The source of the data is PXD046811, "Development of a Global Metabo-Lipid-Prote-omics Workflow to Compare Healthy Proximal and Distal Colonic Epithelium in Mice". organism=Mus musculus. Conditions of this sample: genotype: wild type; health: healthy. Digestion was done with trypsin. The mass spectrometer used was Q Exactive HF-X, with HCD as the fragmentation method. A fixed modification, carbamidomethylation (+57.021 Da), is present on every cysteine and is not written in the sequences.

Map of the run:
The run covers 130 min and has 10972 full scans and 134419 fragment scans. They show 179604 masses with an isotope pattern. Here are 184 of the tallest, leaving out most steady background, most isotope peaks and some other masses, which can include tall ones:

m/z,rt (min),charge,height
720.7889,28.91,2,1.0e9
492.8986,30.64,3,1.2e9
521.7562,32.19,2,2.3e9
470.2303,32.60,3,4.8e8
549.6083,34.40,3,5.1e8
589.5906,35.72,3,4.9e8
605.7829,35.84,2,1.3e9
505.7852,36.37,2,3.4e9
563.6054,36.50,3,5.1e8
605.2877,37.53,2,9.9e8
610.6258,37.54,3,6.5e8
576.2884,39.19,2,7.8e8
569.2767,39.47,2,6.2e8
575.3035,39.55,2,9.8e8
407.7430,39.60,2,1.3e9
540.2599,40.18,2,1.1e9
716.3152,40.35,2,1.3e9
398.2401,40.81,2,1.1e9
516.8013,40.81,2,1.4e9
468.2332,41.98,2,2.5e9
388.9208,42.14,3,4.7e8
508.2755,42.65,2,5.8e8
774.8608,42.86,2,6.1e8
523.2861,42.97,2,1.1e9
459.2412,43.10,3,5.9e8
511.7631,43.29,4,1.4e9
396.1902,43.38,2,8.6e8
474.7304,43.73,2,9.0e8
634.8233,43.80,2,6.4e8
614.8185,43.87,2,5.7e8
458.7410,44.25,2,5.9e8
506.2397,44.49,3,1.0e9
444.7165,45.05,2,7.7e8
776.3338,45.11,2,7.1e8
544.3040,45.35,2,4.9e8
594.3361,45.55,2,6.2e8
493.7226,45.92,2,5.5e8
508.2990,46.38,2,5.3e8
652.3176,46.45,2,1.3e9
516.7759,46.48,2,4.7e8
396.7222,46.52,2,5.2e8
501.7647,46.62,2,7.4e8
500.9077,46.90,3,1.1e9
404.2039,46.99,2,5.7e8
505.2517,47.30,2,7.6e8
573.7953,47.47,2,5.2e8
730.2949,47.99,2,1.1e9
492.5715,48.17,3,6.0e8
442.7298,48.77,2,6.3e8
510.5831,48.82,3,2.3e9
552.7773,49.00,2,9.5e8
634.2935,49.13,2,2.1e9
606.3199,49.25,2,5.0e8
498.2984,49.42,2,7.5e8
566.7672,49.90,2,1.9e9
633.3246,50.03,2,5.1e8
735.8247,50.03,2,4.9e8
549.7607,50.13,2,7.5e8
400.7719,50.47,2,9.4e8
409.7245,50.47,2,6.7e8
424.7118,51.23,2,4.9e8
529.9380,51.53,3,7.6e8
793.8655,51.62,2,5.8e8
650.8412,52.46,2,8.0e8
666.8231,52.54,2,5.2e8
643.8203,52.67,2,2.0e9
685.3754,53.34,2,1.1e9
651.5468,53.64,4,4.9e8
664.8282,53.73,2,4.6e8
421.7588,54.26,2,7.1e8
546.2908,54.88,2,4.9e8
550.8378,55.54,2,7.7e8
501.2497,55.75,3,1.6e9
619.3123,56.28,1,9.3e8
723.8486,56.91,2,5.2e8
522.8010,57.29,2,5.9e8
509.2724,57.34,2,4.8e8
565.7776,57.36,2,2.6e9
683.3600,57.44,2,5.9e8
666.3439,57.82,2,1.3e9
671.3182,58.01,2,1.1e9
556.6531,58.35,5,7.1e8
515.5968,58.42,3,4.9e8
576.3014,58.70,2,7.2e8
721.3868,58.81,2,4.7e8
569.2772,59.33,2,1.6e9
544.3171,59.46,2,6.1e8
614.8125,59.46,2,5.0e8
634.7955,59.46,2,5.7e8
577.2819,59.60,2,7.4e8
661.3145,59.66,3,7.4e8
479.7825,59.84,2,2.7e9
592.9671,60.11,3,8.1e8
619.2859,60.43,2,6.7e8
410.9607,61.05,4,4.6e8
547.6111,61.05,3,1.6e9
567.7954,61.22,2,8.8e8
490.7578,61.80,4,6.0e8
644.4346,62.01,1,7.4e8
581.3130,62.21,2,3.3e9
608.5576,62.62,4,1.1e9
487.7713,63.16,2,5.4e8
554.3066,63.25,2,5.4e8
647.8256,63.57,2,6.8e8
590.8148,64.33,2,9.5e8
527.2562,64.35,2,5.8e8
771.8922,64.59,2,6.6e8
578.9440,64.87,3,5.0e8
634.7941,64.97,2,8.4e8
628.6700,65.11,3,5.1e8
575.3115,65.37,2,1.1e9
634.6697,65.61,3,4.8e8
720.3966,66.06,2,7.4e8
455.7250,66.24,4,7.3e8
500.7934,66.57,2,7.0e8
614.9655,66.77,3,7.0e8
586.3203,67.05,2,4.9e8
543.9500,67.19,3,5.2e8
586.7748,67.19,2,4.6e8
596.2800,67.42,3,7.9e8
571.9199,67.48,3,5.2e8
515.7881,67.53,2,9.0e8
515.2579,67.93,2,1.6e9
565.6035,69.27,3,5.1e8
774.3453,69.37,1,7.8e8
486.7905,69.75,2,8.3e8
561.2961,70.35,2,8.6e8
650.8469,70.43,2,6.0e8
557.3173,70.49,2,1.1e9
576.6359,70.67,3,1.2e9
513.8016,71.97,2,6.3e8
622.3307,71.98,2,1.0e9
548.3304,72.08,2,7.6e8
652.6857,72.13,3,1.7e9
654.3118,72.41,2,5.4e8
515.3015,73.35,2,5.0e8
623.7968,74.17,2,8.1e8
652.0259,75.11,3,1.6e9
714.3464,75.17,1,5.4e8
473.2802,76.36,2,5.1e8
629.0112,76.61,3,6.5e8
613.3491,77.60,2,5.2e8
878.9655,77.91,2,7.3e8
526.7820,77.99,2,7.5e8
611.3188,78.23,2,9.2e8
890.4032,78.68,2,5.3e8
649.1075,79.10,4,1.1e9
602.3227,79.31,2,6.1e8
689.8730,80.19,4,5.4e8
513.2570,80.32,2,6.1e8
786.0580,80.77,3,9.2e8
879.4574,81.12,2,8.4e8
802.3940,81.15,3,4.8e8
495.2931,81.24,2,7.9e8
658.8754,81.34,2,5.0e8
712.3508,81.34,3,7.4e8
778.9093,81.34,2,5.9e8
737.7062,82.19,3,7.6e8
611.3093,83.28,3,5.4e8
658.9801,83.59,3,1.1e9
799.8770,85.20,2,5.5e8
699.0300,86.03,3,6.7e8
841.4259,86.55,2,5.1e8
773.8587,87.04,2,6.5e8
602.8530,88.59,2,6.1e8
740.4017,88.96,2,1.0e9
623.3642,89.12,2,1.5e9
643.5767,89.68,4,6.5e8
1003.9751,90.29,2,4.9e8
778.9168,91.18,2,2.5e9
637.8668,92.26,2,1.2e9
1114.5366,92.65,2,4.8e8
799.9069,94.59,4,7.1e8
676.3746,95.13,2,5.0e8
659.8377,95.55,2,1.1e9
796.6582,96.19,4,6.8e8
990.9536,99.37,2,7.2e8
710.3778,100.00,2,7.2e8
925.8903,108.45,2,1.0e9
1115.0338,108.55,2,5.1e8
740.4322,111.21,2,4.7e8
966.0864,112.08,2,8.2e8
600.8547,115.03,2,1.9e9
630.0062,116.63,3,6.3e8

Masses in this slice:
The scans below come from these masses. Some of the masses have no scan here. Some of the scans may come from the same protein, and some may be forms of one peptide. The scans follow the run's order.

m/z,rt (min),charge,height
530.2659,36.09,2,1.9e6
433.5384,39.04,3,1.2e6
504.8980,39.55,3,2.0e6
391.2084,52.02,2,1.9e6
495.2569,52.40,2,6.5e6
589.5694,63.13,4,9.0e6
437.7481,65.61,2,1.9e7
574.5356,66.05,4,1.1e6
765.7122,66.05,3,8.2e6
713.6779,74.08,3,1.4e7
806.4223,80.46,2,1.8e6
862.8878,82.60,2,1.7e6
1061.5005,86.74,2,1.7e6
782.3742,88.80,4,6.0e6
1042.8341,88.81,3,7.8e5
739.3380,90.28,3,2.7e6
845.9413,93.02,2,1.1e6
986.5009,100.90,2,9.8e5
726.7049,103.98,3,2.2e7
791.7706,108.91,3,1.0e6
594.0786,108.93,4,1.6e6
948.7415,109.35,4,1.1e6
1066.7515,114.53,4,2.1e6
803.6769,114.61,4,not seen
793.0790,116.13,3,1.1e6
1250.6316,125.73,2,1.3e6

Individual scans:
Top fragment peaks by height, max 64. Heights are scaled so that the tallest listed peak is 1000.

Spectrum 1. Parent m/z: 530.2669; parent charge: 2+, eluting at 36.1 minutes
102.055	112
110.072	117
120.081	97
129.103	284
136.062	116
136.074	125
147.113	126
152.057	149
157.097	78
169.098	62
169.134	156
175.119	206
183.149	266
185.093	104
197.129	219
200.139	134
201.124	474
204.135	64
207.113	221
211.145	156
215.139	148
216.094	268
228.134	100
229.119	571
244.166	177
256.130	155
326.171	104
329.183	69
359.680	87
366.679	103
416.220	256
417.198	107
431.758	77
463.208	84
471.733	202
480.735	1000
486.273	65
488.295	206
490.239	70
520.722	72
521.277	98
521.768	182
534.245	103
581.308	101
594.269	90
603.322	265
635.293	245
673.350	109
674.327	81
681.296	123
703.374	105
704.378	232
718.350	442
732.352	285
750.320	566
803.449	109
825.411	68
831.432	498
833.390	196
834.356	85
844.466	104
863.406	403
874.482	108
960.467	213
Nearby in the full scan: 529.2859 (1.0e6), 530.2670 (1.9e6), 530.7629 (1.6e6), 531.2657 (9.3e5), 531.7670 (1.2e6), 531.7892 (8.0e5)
Peaks accounted for: y1 +R = 175.119; y3 +CQ = 463.208; y4 +A = 534.245; y5 +T = 635.293; y6 +D = 750.320; y7 +L = 863.406; y8 +P = 960.467; y8++ = 480.735; b2 +VP = 197.129; y8-H2O++ = 471.733; a2 = 169.134; internal PLD = 326.171
First choice: VPLDTACQR
Confidence in the match: almost certain
Probably mixed in: SQLQISNNR (2+), giving b3 = 329.183; y4 = 490.239; y5 = 603.322; y7 = 844.466

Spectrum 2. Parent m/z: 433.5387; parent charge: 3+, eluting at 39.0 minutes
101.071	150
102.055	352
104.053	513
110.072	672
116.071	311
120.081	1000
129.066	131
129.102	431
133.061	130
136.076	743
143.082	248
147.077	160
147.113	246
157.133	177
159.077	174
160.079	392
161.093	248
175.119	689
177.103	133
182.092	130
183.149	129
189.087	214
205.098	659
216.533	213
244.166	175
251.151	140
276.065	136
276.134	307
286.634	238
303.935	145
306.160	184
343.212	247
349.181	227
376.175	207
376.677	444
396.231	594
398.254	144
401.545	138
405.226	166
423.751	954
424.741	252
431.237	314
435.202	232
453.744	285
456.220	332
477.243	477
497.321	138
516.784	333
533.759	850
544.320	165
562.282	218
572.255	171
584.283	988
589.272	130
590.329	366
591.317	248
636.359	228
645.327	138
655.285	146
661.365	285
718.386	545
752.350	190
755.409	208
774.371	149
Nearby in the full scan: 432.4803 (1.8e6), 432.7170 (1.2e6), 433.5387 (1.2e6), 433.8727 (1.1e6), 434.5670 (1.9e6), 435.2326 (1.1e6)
Peaks accounted for: y1 +R = 175.119; y6++ = 396.231; y7++ +D = 453.744; y8++ +C = 533.759; y9++ +T = 584.283; a2 = 205.098; imm(M) = 104.053; imm(Y) = 136.076
First choice: MTCDSYPIRR
Confidence in the match: almost certain

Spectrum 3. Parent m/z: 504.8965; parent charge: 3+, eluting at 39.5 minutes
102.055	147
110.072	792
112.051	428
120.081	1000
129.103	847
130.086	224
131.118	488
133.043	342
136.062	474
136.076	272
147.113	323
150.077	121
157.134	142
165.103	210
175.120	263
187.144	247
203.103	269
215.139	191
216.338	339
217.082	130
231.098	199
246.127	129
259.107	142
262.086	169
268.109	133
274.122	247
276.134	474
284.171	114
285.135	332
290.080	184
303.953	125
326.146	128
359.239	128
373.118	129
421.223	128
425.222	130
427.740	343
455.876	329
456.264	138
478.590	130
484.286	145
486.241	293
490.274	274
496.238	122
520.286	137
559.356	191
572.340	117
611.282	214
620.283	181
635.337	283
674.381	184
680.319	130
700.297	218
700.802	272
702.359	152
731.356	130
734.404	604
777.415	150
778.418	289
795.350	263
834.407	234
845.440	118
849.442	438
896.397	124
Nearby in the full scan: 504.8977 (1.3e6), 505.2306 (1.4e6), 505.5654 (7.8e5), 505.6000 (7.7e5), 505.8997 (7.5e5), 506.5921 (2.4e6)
Peaks accounted for: y1 +K = 147.113; y2 +H = 284.171; y4 +SL = 484.286; y7 +PMH = 849.442; y7++ = 425.222; y10++ +ETC = 620.283; y11++ +C = 700.297; b2 +LC = 274.122; y1-H2O = 129.103; y1-NH3 = 130.086; y8-H2O++ = 496.238; y10-H2O++ = 611.282; a2 = 246.127; imm(E) = 102.055; imm(H) = 110.072; imm(C(cam)) = 133.043; y11++ iso1 = 700.802
First choice: LCETCPMHSLHK
Confidence in the match: almost certain

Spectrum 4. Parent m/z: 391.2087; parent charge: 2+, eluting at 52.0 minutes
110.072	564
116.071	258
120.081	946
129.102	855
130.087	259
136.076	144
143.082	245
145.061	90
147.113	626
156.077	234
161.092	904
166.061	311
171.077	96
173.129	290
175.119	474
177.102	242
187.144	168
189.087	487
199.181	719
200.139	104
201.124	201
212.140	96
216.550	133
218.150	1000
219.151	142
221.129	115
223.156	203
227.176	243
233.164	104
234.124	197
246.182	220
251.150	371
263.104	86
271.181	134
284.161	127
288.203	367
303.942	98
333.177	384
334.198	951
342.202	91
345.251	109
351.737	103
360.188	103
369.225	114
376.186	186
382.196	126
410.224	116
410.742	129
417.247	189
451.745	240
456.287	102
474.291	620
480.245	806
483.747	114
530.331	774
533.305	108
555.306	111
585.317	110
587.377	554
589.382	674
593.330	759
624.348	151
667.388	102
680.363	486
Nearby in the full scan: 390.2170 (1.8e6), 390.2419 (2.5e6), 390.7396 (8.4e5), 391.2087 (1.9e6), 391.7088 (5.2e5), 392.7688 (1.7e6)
Peaks accounted for: y1 +K = 147.113; y2 +V = 246.182; y5 +YPS = 593.330; y6 +S = 680.363; b2 +TS = 189.087; y1-H2O = 129.102; y1-NH3 = 130.087; b2-H2O = 171.077; a2 = 161.092; internal PSV = 284.161; imm(Y) = 136.076
First choice: TSYPSVK
Confidence in the match: highly likely

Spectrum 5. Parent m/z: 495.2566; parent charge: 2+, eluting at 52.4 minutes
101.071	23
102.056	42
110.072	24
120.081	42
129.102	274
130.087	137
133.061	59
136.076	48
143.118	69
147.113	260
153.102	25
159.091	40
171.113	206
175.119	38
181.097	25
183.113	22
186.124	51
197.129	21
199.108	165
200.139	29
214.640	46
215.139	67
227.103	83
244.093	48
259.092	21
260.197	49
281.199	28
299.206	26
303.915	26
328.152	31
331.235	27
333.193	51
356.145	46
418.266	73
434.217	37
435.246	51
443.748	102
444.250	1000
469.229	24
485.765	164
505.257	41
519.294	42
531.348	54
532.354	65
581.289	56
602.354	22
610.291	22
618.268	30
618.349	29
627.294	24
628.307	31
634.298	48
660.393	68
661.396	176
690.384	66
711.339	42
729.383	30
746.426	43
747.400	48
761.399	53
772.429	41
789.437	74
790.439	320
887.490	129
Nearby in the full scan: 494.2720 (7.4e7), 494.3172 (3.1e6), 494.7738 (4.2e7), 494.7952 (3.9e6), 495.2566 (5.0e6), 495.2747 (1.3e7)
Peaks accounted for: y1 +K = 147.113; y2 +W = 333.193; y4 +SV = 519.294; y6 +QV = 746.426; b2 +DQ = 244.093; y1-H2O = 129.102; y1-NH3 = 130.087; imm(Q) = 101.071; imm(W) = 159.091
First choice: DQQVSVWK
Confidence in the match: highly likely

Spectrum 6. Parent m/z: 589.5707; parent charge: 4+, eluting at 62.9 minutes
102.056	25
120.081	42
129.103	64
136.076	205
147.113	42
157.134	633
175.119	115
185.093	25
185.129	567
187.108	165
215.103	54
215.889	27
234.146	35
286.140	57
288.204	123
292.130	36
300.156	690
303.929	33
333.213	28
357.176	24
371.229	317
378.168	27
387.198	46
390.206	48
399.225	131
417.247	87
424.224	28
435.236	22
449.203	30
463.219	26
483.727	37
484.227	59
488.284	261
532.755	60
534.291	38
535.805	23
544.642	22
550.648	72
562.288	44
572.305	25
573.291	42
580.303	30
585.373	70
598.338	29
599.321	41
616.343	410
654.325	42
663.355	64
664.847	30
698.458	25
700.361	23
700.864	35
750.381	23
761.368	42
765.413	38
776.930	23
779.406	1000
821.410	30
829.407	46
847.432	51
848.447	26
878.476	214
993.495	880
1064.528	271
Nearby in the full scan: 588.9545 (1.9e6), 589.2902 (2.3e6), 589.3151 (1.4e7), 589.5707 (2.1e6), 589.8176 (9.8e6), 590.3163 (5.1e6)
Peaks accounted for: y1 +R = 175.119; y9++ = 535.805; y11++ +EE = 664.847; y12++ +A = 700.361; y14++ +EE = 829.407; b5 = 585.373; b6 +I = 698.458; imm(E) = 102.056; y12++ iso1 = 700.864
First choice: RLTTIIEEAEETQESKPKPR
Confidence in the match: highly likely
Probably mixed in: LADVYQAELR (2+), giving b2 = 185.129; y2 = 288.204; b3 = 300.156; b4 = 399.225; y3 = 417.247; y4 = 488.284; b5 = 562.288; y5 = 616.343; y6 = 779.406; y7 = 878.476

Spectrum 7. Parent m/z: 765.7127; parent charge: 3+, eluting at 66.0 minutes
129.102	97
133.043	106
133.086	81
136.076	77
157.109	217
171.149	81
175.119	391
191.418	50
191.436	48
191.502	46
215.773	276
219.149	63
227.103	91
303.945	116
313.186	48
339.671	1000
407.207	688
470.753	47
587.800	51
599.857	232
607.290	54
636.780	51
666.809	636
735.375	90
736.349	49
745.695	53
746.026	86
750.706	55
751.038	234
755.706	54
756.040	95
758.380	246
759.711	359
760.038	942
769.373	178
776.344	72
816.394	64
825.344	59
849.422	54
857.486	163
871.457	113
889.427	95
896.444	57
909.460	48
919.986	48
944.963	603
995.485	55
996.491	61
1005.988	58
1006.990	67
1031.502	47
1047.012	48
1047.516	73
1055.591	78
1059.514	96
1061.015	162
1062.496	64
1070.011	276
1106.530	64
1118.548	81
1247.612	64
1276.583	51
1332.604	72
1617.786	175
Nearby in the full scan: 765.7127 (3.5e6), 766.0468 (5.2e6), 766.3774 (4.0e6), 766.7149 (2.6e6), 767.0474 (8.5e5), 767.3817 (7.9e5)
Peaks accounted for: y1 +R = 175.119; y3 +TM = 407.207; y5++ +RD = 339.671; y13++ = 769.373; y18++ = 1005.988; y19++ +Q = 1070.011; b7 = 758.380; b8 +L = 871.457; b9 +C = 1031.502; b12 +TSG = 1276.583; b15 +ILD = 1617.786; b17++ +RD = 944.963; b18++ +T = 995.485; b19++ +M = 1061.015; y1-H2O = 157.109; y6-NH3 = 776.344; y7-NH3 = 889.427; y9-NH3 = 1059.514; y11-NH3 = 1247.612; precursor-H2O+++ = 759.711; precursor-NH3+++ = 760.038; imm(C(cam)) = 133.043
First choice: RQVSASELCTSGILDRDTMR
Confidence in the match: almost certain

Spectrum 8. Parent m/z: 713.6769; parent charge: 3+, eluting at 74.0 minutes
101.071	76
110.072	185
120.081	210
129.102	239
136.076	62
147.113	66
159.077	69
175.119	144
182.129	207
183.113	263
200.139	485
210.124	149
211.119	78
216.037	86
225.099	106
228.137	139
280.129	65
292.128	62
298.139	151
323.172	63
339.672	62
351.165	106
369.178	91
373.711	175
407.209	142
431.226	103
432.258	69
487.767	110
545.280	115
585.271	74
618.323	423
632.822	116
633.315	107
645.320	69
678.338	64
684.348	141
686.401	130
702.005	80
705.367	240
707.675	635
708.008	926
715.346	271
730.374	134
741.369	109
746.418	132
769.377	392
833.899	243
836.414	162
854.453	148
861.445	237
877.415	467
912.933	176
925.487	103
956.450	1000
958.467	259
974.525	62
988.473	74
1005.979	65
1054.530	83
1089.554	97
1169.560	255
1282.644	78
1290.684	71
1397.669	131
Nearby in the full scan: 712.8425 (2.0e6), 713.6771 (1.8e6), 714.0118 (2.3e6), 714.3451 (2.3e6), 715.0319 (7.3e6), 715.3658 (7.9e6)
Relative to scan 7, this peptide measures about 156.11 Da lighter. Shared peaks include scan 7's y1, y3, y5++, y13++ and y18++.
Peaks accounted for: y1 +R = 175.119; y3 +TM = 407.209; y5 +RD = 678.338; y5++ = 339.672; y11++ = 632.822; y13++ +LC = 769.377; y14++ +E = 833.899; y15++ +S = 877.415; y16++ +A = 912.933; y17++ +S = 956.450; y18++ +V = 1005.979; b2 +QV = 228.137; b2-H2O = 210.124; b3-NH3 = 298.139; b4-NH3 = 369.178; a1 = 101.071; a2 = 200.139; precursor-H2O+++ = 707.675; precursor-NH3+++ = 708.008; internal SA = 159.077
First choice: QVSASELCTSGILDRDTMR
Confidence in the match: almost certain

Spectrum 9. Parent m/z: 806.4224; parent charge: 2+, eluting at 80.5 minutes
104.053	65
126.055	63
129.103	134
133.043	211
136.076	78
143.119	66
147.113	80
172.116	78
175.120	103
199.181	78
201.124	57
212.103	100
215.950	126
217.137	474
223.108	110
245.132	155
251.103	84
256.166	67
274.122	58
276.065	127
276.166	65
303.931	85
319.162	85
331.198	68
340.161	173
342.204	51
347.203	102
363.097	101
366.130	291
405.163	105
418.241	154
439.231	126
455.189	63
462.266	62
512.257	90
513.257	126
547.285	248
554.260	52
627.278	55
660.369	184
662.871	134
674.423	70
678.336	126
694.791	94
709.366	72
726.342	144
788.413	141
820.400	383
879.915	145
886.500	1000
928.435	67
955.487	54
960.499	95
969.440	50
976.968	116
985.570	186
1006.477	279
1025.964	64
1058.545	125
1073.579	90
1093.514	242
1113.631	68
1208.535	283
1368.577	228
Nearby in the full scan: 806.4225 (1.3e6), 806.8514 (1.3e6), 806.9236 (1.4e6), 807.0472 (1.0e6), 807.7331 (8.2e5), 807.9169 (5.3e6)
Peaks accounted for: y1 +R = 175.120; y4 +SSI = 462.266; y6 +VI = 674.423; y8 +PD = 886.500; y9 +V = 985.570; y10 +Q = 1113.631; y12++ +PN = 662.871; b6 = 627.278; b7 +V = 726.342; internal PNQ = 340.161; internal PNQV = 439.231; internal DPNQ = 455.189
First choice: ATDPNQVPDVISSIR
Confidence in the match: almost certain

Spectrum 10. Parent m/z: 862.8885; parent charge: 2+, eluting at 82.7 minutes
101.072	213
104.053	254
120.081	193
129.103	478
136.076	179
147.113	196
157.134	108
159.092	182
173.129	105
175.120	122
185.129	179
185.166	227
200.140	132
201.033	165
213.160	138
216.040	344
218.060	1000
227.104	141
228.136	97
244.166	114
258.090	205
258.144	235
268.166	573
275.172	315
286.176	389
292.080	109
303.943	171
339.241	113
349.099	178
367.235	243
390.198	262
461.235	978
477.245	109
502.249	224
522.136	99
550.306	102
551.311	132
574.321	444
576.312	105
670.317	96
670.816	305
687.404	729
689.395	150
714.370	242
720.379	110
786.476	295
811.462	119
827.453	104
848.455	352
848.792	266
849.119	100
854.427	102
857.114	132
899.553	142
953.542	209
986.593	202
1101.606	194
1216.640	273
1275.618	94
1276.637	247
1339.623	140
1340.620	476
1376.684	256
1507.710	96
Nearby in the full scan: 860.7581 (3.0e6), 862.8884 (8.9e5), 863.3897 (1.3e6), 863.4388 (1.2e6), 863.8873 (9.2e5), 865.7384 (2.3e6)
Peaks accounted for: y1 +K = 147.113; y2 +Q = 275.172; y3 +D = 390.198; y4 +A = 461.235; y5 +I = 574.321; y6 +L = 687.404; y7 +V = 786.476; y8 +L = 899.553; y9 +S = 986.593; y10 +D = 1101.606; y10++ = 551.311; y11 +D = 1216.640; y12 +C = 1376.684; y13 +M = 1507.710; b2 +GC = 218.060; b3 +M = 349.099; y1-H2O = 129.103; y2-NH3 = 258.144; internal IA-CO = 157.134; internal IA = 185.129; internal LV-CO = 185.166; internal LV = 213.160; internal CM = 292.080; internal MCDD = 522.136; imm(Q) = 101.072; imm(M) = 104.053
First choice: GCMCDDSLVLIADQK
Confidence in the match: almost certain

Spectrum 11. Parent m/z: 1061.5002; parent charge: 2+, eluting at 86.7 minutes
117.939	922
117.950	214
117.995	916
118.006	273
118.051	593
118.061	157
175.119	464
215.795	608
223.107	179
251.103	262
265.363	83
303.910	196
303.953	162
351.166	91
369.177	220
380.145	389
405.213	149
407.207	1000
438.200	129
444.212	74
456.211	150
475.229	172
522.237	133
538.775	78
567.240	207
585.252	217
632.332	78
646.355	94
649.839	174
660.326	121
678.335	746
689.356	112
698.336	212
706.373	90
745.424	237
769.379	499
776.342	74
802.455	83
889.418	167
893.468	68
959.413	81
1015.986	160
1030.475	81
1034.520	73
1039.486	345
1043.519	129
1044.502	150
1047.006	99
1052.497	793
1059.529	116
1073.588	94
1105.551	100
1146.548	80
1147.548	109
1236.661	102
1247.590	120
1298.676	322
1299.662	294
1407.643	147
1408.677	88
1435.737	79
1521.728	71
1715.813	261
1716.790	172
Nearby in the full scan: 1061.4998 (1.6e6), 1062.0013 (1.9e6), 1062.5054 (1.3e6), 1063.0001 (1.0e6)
Compared with scan 8, the neutral mass is about 17.02 Da lighter. The peaks in common include that scan's y1, y3, y5 and y13++.
Peaks accounted for: y1 +R = 175.119; y3 +TM = 407.207; y4 +D = 522.237; y5 +R = 678.335; y9++ = 538.775; y13++ = 769.379; b4 = 369.177; b5 +S = 456.211; b6 +E = 585.252; b7 +L = 698.336; b9 +CT = 959.413; b16 = 1715.813; y5-H2O = 660.326; y6-NH3 = 776.342; y7-NH3 = 889.418; y9-NH3 = 1059.529; y10-NH3 = 1146.548; y11-NH3 = 1247.590; y12-NH3 = 1407.643; b4-H2O = 351.166; b5-H2O = 438.200; b6-H2O = 567.240; precursor-H2O++ = 1052.497; y10-NH3 iso1 = 1147.548
First choice: (pyro)-QVSASELCTSGILDRDTMR
Confidence in the match: almost certain

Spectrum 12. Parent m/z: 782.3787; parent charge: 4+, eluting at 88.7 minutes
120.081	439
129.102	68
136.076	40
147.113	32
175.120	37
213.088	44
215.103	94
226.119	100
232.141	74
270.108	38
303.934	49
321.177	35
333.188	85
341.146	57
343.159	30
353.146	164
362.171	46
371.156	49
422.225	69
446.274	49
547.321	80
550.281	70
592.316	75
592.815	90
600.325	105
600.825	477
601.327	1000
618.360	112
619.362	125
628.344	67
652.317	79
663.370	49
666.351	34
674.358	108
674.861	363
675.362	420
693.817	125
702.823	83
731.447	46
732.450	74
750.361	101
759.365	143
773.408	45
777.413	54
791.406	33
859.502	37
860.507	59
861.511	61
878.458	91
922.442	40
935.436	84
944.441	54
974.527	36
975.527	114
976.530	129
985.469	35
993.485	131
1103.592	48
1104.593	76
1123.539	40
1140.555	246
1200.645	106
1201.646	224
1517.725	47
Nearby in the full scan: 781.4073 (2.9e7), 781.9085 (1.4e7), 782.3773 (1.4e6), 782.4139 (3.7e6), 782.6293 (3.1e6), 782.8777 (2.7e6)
Peaks accounted for: y1 +K = 147.113; y3 +SS = 321.177; y4 +T = 422.225; y5 +Q = 550.281; y6 +I = 663.370; y7 +N = 777.413; y8 +T = 878.458; y9 +D = 993.485; y10 +F = 1140.555; b12++ = 702.823; b13 +L = 1517.725; b13++ = 759.365; b17++ = 944.441; y1-H2O = 129.102; y10-NH3 = 1123.539; b12-H2O++ = 693.817; b17-H2O++ = 935.436; b18-NH3++ = 985.469; internal PDG = 270.108; internal PDGT = 371.156; imm(F) = 120.081; imm(Y) = 136.076
First choice: KGDVVHCWYTGTLPDGTVFDTNIQTSSK
Confidence in the match: highly likely
Probably mixed in: VDFPQDQLATLTGR (2+), giving y1 = 175.120; b2 = 215.103; y2 = 232.141; y3 = 333.188; b3 = 362.171; y4 = 446.274; y5 = 547.321; y6 = 618.360; y7 = 731.447; y8 = 859.502; y9 = 974.527

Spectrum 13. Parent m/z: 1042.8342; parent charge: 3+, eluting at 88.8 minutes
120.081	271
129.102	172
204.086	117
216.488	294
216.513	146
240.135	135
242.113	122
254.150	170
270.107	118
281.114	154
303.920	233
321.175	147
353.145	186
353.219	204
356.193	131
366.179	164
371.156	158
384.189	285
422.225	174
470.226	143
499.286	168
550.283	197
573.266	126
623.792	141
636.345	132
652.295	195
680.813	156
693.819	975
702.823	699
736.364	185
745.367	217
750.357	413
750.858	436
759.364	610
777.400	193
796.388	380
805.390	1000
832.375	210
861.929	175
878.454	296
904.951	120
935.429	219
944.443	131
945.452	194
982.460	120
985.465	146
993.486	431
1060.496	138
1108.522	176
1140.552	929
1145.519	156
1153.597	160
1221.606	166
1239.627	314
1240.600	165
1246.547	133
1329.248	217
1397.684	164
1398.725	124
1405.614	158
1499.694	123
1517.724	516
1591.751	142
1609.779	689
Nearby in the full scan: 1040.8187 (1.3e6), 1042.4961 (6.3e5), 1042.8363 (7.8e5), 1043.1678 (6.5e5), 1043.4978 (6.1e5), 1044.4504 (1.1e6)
The same neutral mass as scan 12, at another charge and at about the same time. Recurring here: scan 12's b17++, y3, y4, y5, y7, y8, y9 and y10.
Peaks accounted for: y3 +SSK = 321.175; y4 +T = 422.225; y5 +Q = 550.283; y7 +NI = 777.400; y8 +T = 878.454; y9 +D = 993.486; y10 +F = 1140.552; y11 +V = 1239.627; y13 +GT = 1397.684; y15 +PD = 1609.779; y15++ = 805.390; y16++ +L = 861.929; y27++ = 1499.694; b5 = 499.286; b6 +H = 636.345; b7 +C = 796.388; b8 +W = 982.460; b9 +Y = 1145.519; b9++ = 573.266; b10 +T = 1246.547; b10++ = 623.792; b11++ +G = 652.295; b12++ +T = 702.823; b13 +L = 1517.724; b13++ = 759.364; b17++ = 944.443; y1-H2O = 129.102; y11-H2O = 1221.606; y15-H2O = 1591.751; b12-H2O++ = 693.819; b13-H2O++ = 750.357; b13-NH3++ = 750.858; b17-H2O++ = 935.429; b18-NH3++ = 985.465; internal PDG = 270.107; internal NIQ = 356.193; internal PDGT = 371.156; internal PDGTV = 470.226; imm(F) = 120.081
First choice: KGDVVHCWYTGTLPDGTVFDTNIQTSSK
Confidence in the match: almost certain

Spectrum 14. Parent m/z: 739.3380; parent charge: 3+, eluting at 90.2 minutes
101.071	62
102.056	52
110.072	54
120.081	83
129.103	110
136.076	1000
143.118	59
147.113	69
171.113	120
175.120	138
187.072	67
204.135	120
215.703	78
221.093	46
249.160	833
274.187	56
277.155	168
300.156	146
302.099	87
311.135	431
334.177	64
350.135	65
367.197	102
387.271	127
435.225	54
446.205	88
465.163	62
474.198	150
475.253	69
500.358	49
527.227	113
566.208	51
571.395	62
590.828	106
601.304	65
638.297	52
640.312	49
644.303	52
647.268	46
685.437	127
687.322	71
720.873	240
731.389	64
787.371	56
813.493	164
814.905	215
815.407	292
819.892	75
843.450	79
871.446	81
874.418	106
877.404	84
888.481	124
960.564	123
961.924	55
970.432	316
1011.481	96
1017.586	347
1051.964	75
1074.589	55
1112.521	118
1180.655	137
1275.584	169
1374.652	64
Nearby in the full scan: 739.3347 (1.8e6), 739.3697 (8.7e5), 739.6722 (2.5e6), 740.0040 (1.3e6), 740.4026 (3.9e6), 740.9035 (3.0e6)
Peaks accounted for: y1 +K = 147.113; y2 +G = 204.135; y3 +Y = 367.197; y4 +C = 527.227; y5 +L = 640.312; y7 +SF = 874.418; y8 +H = 1011.481; y9 +T = 1112.521; y10 +Y = 1275.584; y10++ = 638.297; y11 +V = 1374.652; y13++ +YT = 819.892; y14++ +D = 877.404; y16++ +GE = 970.432; y17++ +Y = 1051.964; b2 +LY = 277.155; b3 +G = 334.177; y1-H2O = 129.103; y16-NH3++ = 961.924; a2 = 249.160; internal GE = 187.072; internal YG = 221.093; internal GED = 302.099; internal YGE = 350.135; internal YGED = 465.163; imm(E) = 102.056; imm(H) = 110.072; imm(F) = 120.081; imm(Y) = 136.076
First choice: LYGEDYTVYTHSFLCYGK
Confidence in the match: almost certain

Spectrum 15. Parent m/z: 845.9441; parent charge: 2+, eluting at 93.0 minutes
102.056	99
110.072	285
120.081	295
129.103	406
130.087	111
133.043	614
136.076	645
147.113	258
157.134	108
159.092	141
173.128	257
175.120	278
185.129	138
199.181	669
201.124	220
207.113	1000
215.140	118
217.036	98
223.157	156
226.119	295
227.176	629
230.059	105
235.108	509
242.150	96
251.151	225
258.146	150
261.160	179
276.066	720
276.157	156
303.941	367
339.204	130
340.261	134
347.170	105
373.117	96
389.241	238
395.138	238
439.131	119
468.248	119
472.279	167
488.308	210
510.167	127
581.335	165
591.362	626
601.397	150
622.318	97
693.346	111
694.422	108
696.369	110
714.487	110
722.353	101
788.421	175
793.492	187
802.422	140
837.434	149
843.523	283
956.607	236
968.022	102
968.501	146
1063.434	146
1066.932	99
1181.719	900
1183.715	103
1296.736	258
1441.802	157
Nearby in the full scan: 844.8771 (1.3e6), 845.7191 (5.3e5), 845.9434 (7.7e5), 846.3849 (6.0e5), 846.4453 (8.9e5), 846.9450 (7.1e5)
Peaks accounted for: y1 +K = 147.113; y2 +E = 276.157; y3 +I = 389.241; y4 +V = 488.308; y5 +I = 601.397; y6 +I = 714.487; y7 +E = 843.523; y8 +I = 956.607; y10 +PQ = 1181.719; y10++ = 591.362; y11 +D = 1296.736; b2 +AY = 235.108; b3 +C = 395.138; b4 +D = 510.167; y1-H2O = 129.103; y1-NH3 = 130.087; y2-H2O = 258.146; a2 = 207.113; precursor-NH3++ = 837.434; internal II-CO = 199.181; internal PQ = 226.119; internal II = 227.176; internal QI = 242.150; internal CD = 276.066; internal PQI = 339.204; internal CDP = 373.117; internal YCD = 439.131; internal PQIE = 468.248; internal PQIEI = 581.335; imm(E) = 102.056; imm(C(cam)) = 133.043; imm(Y) = 136.076
First choice: AYCDPQIEIIVIEK
Confidence in the match: almost certain

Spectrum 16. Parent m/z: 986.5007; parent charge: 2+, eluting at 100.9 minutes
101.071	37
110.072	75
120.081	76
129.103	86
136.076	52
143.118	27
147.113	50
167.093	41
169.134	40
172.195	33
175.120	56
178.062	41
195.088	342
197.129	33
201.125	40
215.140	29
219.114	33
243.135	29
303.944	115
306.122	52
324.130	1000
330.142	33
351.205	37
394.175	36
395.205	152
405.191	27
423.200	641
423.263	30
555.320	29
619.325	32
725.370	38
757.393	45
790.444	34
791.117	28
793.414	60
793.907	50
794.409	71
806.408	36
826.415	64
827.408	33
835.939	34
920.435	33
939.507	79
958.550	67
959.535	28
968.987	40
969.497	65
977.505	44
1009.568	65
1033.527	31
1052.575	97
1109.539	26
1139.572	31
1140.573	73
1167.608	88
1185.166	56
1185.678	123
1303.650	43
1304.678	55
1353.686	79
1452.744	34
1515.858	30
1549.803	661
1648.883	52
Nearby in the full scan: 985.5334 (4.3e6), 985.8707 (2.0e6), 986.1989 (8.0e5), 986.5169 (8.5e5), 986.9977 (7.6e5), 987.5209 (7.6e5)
Peaks accounted for: y1 +R = 175.120; y6 = 725.370; y7 +T = 826.415; y8 +L = 939.507; y9 +I = 1052.575; y10 +D = 1167.608; y11 +W = 1353.686; y12 +V = 1452.744; y13 +P = 1549.803; y14 +V = 1648.883; b2 +GH = 195.088; b3 +E = 324.130; b4 +V = 423.200; b6 +PV = 619.325; b8 +WD = 920.435; b9 +I = 1033.527; b14++ = 806.408; b3-H2O = 306.122; b4-H2O = 405.191; a2 = 167.093; a4 = 395.205; precursor-H2O++ = 977.505; internal VP-CO = 169.134; internal VP = 197.129; internal LT = 215.140; imm(H) = 110.072; imm(Y) = 136.076
First choice: GHEVPVWDILTSNYVSR
Confidence in the match: almost certain

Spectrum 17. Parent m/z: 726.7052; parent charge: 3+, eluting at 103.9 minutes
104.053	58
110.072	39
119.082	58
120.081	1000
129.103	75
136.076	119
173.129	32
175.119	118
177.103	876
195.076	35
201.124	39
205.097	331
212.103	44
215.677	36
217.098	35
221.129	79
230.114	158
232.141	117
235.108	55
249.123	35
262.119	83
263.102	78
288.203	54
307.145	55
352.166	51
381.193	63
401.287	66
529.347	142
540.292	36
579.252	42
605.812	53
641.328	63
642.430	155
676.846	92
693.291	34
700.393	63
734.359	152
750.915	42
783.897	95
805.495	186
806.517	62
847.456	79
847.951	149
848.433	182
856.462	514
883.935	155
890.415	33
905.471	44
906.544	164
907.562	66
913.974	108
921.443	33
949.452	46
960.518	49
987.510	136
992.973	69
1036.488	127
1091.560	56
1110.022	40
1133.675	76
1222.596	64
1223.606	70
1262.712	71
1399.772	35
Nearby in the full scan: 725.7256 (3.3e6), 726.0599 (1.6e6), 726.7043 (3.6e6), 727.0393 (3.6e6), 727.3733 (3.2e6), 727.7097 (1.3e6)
Peaks accounted for: y1 +R = 175.119; y2 +L = 288.203; y3 +L = 401.287; y4 +Q = 529.347; y5 +L = 642.430; y6 +Y = 805.495; y7 +T = 906.544; y9 +NL = 1133.675; y10 +E = 1262.712; y11 +H = 1399.772; y11++ = 700.393; y12++ +T = 750.915; y14++ +PN = 856.462; y15++ +D = 913.974; y16++ +F = 987.510; b2 +GF = 205.097; b3 +F = 352.166; y14-H2O++ = 847.456; y14-NH3++ = 847.951; a2 = 177.103; internal PN = 212.103; internal FD-CO = 235.108; internal FD = 263.102; internal PNTHE = 579.252; internal PNTHEN = 693.291; imm(H) = 110.072; imm(F) = 120.081; imm(Y) = 136.076
First choice: GFFDPNTHENLTYLQLLR
Confidence in the match: almost certain

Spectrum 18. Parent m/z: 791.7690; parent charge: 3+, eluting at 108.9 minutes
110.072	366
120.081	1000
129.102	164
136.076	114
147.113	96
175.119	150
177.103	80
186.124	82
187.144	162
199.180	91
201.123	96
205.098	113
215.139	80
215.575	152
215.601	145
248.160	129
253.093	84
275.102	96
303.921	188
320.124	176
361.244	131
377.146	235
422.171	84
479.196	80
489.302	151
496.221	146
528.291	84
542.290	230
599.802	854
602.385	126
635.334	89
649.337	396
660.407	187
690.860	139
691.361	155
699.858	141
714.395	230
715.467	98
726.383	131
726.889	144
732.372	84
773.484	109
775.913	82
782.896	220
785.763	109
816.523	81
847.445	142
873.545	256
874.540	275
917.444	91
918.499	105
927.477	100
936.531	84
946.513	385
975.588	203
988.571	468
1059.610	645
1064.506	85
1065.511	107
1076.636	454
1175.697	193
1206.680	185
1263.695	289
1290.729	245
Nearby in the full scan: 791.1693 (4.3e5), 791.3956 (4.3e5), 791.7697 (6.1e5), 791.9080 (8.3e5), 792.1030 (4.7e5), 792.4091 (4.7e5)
Peaks accounted for: y1 +R = 175.119; y6 = 660.407; y7 +L = 773.484; y8 +T = 874.540; y9 +T = 975.588; y10 +T = 1076.636; y11 +V = 1175.697; y12 +D = 1290.729; y13++ +H = 714.395; b8 = 847.445; b9 +V = 946.513; b10++ +H = 542.290; b11++ +D = 599.802; b12++ +V = 649.337; b13++ +T = 699.858; y10-NH3 = 1059.610; b13-H2O++ = 690.860; precursor-H2O+++ = 785.763; internal LT-CO = 187.144; internal TV = 201.123; internal LT = 215.139; internal HD = 253.093; imm(H) = 110.072; imm(Y) = 136.076; b13-H2O++ iso1 = 691.361
First choice: RYQAGGLTVHDVTTTLTSLLAR
Confidence in the match: highly likely
Probably mixed in: DGFGFADGTLLQLTK (2+), giving y1 = 147.113; y2 = 248.160; b3 = 320.124; y3 = 361.244; b4 = 377.146; y4 = 489.302; y5 = 602.385; y7 = 816.523; y8 = 873.545; y9 = 988.571; y11 = 1206.680; y12 = 1263.695

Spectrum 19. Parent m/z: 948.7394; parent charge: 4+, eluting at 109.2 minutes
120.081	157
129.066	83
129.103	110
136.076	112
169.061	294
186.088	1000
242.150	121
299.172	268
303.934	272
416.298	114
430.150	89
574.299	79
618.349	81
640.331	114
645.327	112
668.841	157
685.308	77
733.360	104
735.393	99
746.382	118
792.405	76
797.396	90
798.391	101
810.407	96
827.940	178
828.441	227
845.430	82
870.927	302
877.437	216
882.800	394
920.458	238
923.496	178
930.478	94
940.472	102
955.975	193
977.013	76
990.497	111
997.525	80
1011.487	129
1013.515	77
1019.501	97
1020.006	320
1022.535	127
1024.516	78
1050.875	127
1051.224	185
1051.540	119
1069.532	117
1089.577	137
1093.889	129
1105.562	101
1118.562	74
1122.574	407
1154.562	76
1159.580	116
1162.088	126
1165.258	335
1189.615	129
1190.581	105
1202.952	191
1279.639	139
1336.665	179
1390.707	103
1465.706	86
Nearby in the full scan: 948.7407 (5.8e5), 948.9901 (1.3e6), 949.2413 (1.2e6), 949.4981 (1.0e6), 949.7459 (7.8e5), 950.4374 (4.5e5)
Peaks accounted for: y3 +LRK = 416.298; y5 +SD = 618.349; y8 +YAA = 923.496; y11 +PCV = 1279.639; y11++ = 640.331; y12 +G = 1336.665; y12++ = 668.841; y13 +E = 1465.706; y13++ = 733.360; y14++ +Q = 797.396; y15++ +F = 870.927; y16++ +V = 920.458; y17++ +A = 955.975; y18++ +Q = 1020.006; y19++ +V = 1069.532; y21++ +NA = 1162.088; y28+++ = 1050.875; y30+++ +SQ = 1122.574; y31+++ +Q = 1165.258; y32+++ +I = 1202.952; b2 +GQ = 186.088; b3 +I = 299.172; b9 = 1013.515; b13++ = 735.393; b14++ +N = 792.405; b15++ +A = 827.940; b18++ +VQA = 977.013; y1-H2O = 129.103; y18-NH3++ = 1011.487; b2-NH3 = 169.061; internal QI = 242.150; imm(F) = 120.081; imm(Y) = 136.076; b15++ iso1 = 828.441
First choice: GQIQSQSQRPVFLNAVQAVFQEGPCVYAASDLRK
Confidence in the match: almost certain

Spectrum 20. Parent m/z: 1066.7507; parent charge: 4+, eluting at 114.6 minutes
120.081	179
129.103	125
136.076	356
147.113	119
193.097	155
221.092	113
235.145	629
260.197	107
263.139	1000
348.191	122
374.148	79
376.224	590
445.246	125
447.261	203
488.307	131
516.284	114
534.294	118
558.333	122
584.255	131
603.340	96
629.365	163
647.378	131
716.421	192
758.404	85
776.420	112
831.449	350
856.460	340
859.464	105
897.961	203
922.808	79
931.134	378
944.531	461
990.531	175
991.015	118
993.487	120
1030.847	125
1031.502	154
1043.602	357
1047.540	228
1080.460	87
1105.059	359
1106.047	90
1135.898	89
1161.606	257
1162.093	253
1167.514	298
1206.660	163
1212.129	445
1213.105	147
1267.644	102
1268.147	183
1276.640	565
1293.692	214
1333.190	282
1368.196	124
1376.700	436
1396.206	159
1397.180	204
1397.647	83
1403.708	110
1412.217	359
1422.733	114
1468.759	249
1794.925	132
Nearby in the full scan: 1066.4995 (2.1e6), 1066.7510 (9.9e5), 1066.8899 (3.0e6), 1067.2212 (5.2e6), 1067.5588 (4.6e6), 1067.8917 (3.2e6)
Peaks accounted for: none made
First choice: not identified

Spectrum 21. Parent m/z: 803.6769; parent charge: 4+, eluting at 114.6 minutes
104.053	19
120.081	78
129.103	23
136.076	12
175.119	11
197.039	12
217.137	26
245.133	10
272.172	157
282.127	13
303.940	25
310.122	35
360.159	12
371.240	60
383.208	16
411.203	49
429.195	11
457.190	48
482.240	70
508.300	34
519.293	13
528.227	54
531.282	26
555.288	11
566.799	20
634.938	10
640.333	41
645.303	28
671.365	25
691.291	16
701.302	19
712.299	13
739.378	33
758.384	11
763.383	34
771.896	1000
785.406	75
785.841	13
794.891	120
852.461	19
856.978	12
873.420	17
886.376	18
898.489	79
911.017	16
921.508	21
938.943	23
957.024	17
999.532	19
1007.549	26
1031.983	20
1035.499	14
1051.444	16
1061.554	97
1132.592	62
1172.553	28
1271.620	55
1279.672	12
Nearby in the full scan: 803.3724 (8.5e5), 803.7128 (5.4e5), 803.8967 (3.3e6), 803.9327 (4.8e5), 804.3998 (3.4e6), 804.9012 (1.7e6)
Peaks accounted for: y14++ = 856.978; y15++ +E = 921.508; y16++ +A = 957.024; y17++ +T = 1007.549; b2 +MI = 245.133; b3 +D = 360.159; y1-H2O = 129.103; b11-H2O++ = 555.288; a2 = 217.137; imm(M) = 104.053; imm(F) = 120.081
First choice: MIDPVKEAAATATAEFLQLHLESVEELKK
Confidence in the match: about even

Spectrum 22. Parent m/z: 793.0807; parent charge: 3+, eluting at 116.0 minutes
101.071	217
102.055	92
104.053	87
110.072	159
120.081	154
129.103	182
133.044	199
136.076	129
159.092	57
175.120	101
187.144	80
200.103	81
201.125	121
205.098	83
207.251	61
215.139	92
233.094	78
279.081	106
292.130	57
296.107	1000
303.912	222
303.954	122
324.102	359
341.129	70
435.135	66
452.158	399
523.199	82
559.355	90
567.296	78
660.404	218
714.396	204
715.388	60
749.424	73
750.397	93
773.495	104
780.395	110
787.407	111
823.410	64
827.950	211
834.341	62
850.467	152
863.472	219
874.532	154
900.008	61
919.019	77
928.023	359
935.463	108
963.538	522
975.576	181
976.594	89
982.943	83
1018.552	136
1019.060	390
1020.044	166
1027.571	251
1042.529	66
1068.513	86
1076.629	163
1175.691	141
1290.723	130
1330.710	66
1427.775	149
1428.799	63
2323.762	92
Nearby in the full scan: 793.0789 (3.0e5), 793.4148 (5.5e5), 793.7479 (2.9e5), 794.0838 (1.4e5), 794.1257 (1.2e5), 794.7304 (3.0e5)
Peaks accounted for: y1 +R = 175.120; y5 = 559.355; y6 +T = 660.404; y7 +L = 773.495; y8 +T = 874.532; y9 +T = 975.576; y10 +T = 1076.629; y11 +V = 1175.691; y12 +D = 1290.723; y13 +H = 1427.775; y13++ = 714.396; y18++ = 928.023; y19++ +A = 963.538; y20++ +Q = 1027.571; b2 +CY = 324.102; b3 +Q = 452.158; b4 +A = 523.199; y18-H2O++ = 919.019; y20-H2O++ = 1018.552; y20-NH3++ = 1019.060; b3-NH3 = 435.135; b8-NH3 = 834.341; a1 = 133.044; a2 = 296.107; precursor-NH3+++ = 787.407; internal LT-CO = 187.144; internal QA = 200.103; internal TV = 201.125; internal LT = 215.139; internal YQ = 292.130; imm(Q) = 101.071; imm(H) = 110.072; imm(Y) = 136.076
First choice: CYQAGGLTVHDVTTTLTSLLAR
Confidence in the match: almost certain

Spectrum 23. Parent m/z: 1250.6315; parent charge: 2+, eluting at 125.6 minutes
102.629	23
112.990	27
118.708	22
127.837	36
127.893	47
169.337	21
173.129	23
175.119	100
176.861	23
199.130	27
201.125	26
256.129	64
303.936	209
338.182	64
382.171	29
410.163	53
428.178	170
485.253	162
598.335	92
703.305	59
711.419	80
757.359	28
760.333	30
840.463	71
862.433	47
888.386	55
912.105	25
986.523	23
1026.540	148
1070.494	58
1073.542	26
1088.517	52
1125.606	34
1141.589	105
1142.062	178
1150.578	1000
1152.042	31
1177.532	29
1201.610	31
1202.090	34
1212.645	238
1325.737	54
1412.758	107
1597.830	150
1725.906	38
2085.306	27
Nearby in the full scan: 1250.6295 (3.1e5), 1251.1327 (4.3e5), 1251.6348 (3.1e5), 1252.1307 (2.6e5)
Peaks accounted for: y1 +R = 175.119; y2 +Y = 338.182; y3 +F = 485.253; y4 +L = 598.335; y5 +L = 711.419; y6 +E = 840.463; y7 +W = 1026.540; y8 +V = 1125.606; y9 +S = 1212.645; y10 +I = 1325.737; y11 +S = 1412.758; y13 +GQ = 1597.830; y14 +Q = 1725.906; y18++ = 1073.542; y20++ +PG = 1150.578; b2 +VT = 201.125; b11 = 1088.517; y20-NH3++ = 1142.062; b8-H2O = 757.359; b11-H2O = 1070.494; a2 = 173.129; internal TPG = 256.129; internal PGTGD = 428.178
First choice: VTPGTGDFQGQSISVWELLFYR
Confidence in the match: almost certain

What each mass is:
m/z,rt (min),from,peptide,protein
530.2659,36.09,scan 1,VPLDTACQR,Eppk1
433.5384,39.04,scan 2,MTCDSYPIRR,Zc3hav1
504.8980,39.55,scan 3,LCETCPMHSLHK,Tbc1d4
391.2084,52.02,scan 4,TSYPSVK,Entpd1
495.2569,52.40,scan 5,DQQVSVWK,Eppk1
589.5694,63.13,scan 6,RLTTIIEEAEETQESKPKPR,Eppk1
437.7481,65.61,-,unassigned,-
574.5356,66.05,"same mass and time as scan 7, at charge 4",RQVSASELCTSGILDRDTMR,Eppk1
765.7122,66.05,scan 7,RQVSASELCTSGILDRDTMR,Eppk1
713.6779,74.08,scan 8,QVSASELCTSGILDRDTMR,Eppk1
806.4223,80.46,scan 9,ATDPNQVPDVISSIR,Tbc1d4
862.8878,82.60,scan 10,GCMCDDSLVLIADQK,Eppk1
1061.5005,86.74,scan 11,(pyro)-QVSASELCTSGILDRDTMR,Eppk1
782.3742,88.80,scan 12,KGDVVHCWYTGTLPDGTVFDTNIQTSSK,Fkbp3
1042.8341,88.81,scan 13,KGDVVHCWYTGTLPDGTVFDTNIQTSSK,Fkbp3
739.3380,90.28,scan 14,LYGEDYTVYTHSFLCYGK,Entpd1
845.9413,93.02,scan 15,AYCDPQIEIIVIEK,Zc3hav1
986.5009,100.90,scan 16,GHEVPVWDILTSNYVSR,Eppk1
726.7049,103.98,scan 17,GFFDPNTHENLTYLQLLR,Eppk1
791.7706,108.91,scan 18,RYQAGGLTVHDVTTTLTSLLAR,Eppk1
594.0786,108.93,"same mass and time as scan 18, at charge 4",RYQAGGLTVHDVTTTLTSLLAR,Eppk1
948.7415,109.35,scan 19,GQIQSQSQRPVFLNAVQAVFQEGPCVYAASDLRK,Ggt5
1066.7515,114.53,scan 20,unassigned,-
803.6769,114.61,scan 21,MIDPVKEAAATATAEFLQLHLESVEELKK (uncertain),"Stx17, if the peptide is right"
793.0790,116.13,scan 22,CYQAGGLTVHDVTTTLTSLLAR,Eppk1
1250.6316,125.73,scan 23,VTPGTGDFQGQSISVWELLFYR,Eppk1

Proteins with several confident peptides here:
- Scans 1, 5, 6, 7, 8, 10, 11, 16, 17, 18, 22 and 23: 11 peptides of Epiplakin (Eppk1, Q8R0W0). These scans cover residues 2033-2056, 2393-2410, 2448-2469, 2482-2503, 2531-2547, 2570-2589, 2641-2648, 2702-2721 and 2997-3018 of its 6548 residues.
- Scans 2 and 15: 2 peptides of Zinc finger CCCH-type antiviral protein 1 (Zc3hav1, Q3UPF5). These scans cover residues 648-661 and 669-678 of its 946 residues.
- Scans 3 and 9: 2 peptides of TBC1 domain family member 4 (Tbc1d4, Q8BYJ6). These scans cover residues 161-175 and 459-470 of its 1307 residues.
- Scans 4 and 14: 2 peptides of Ectonucleoside triphosphate diphosphohydrolase 1 (Entpd1, P55772). These scans cover residues 240-257 and 400-406 of its 510 residues.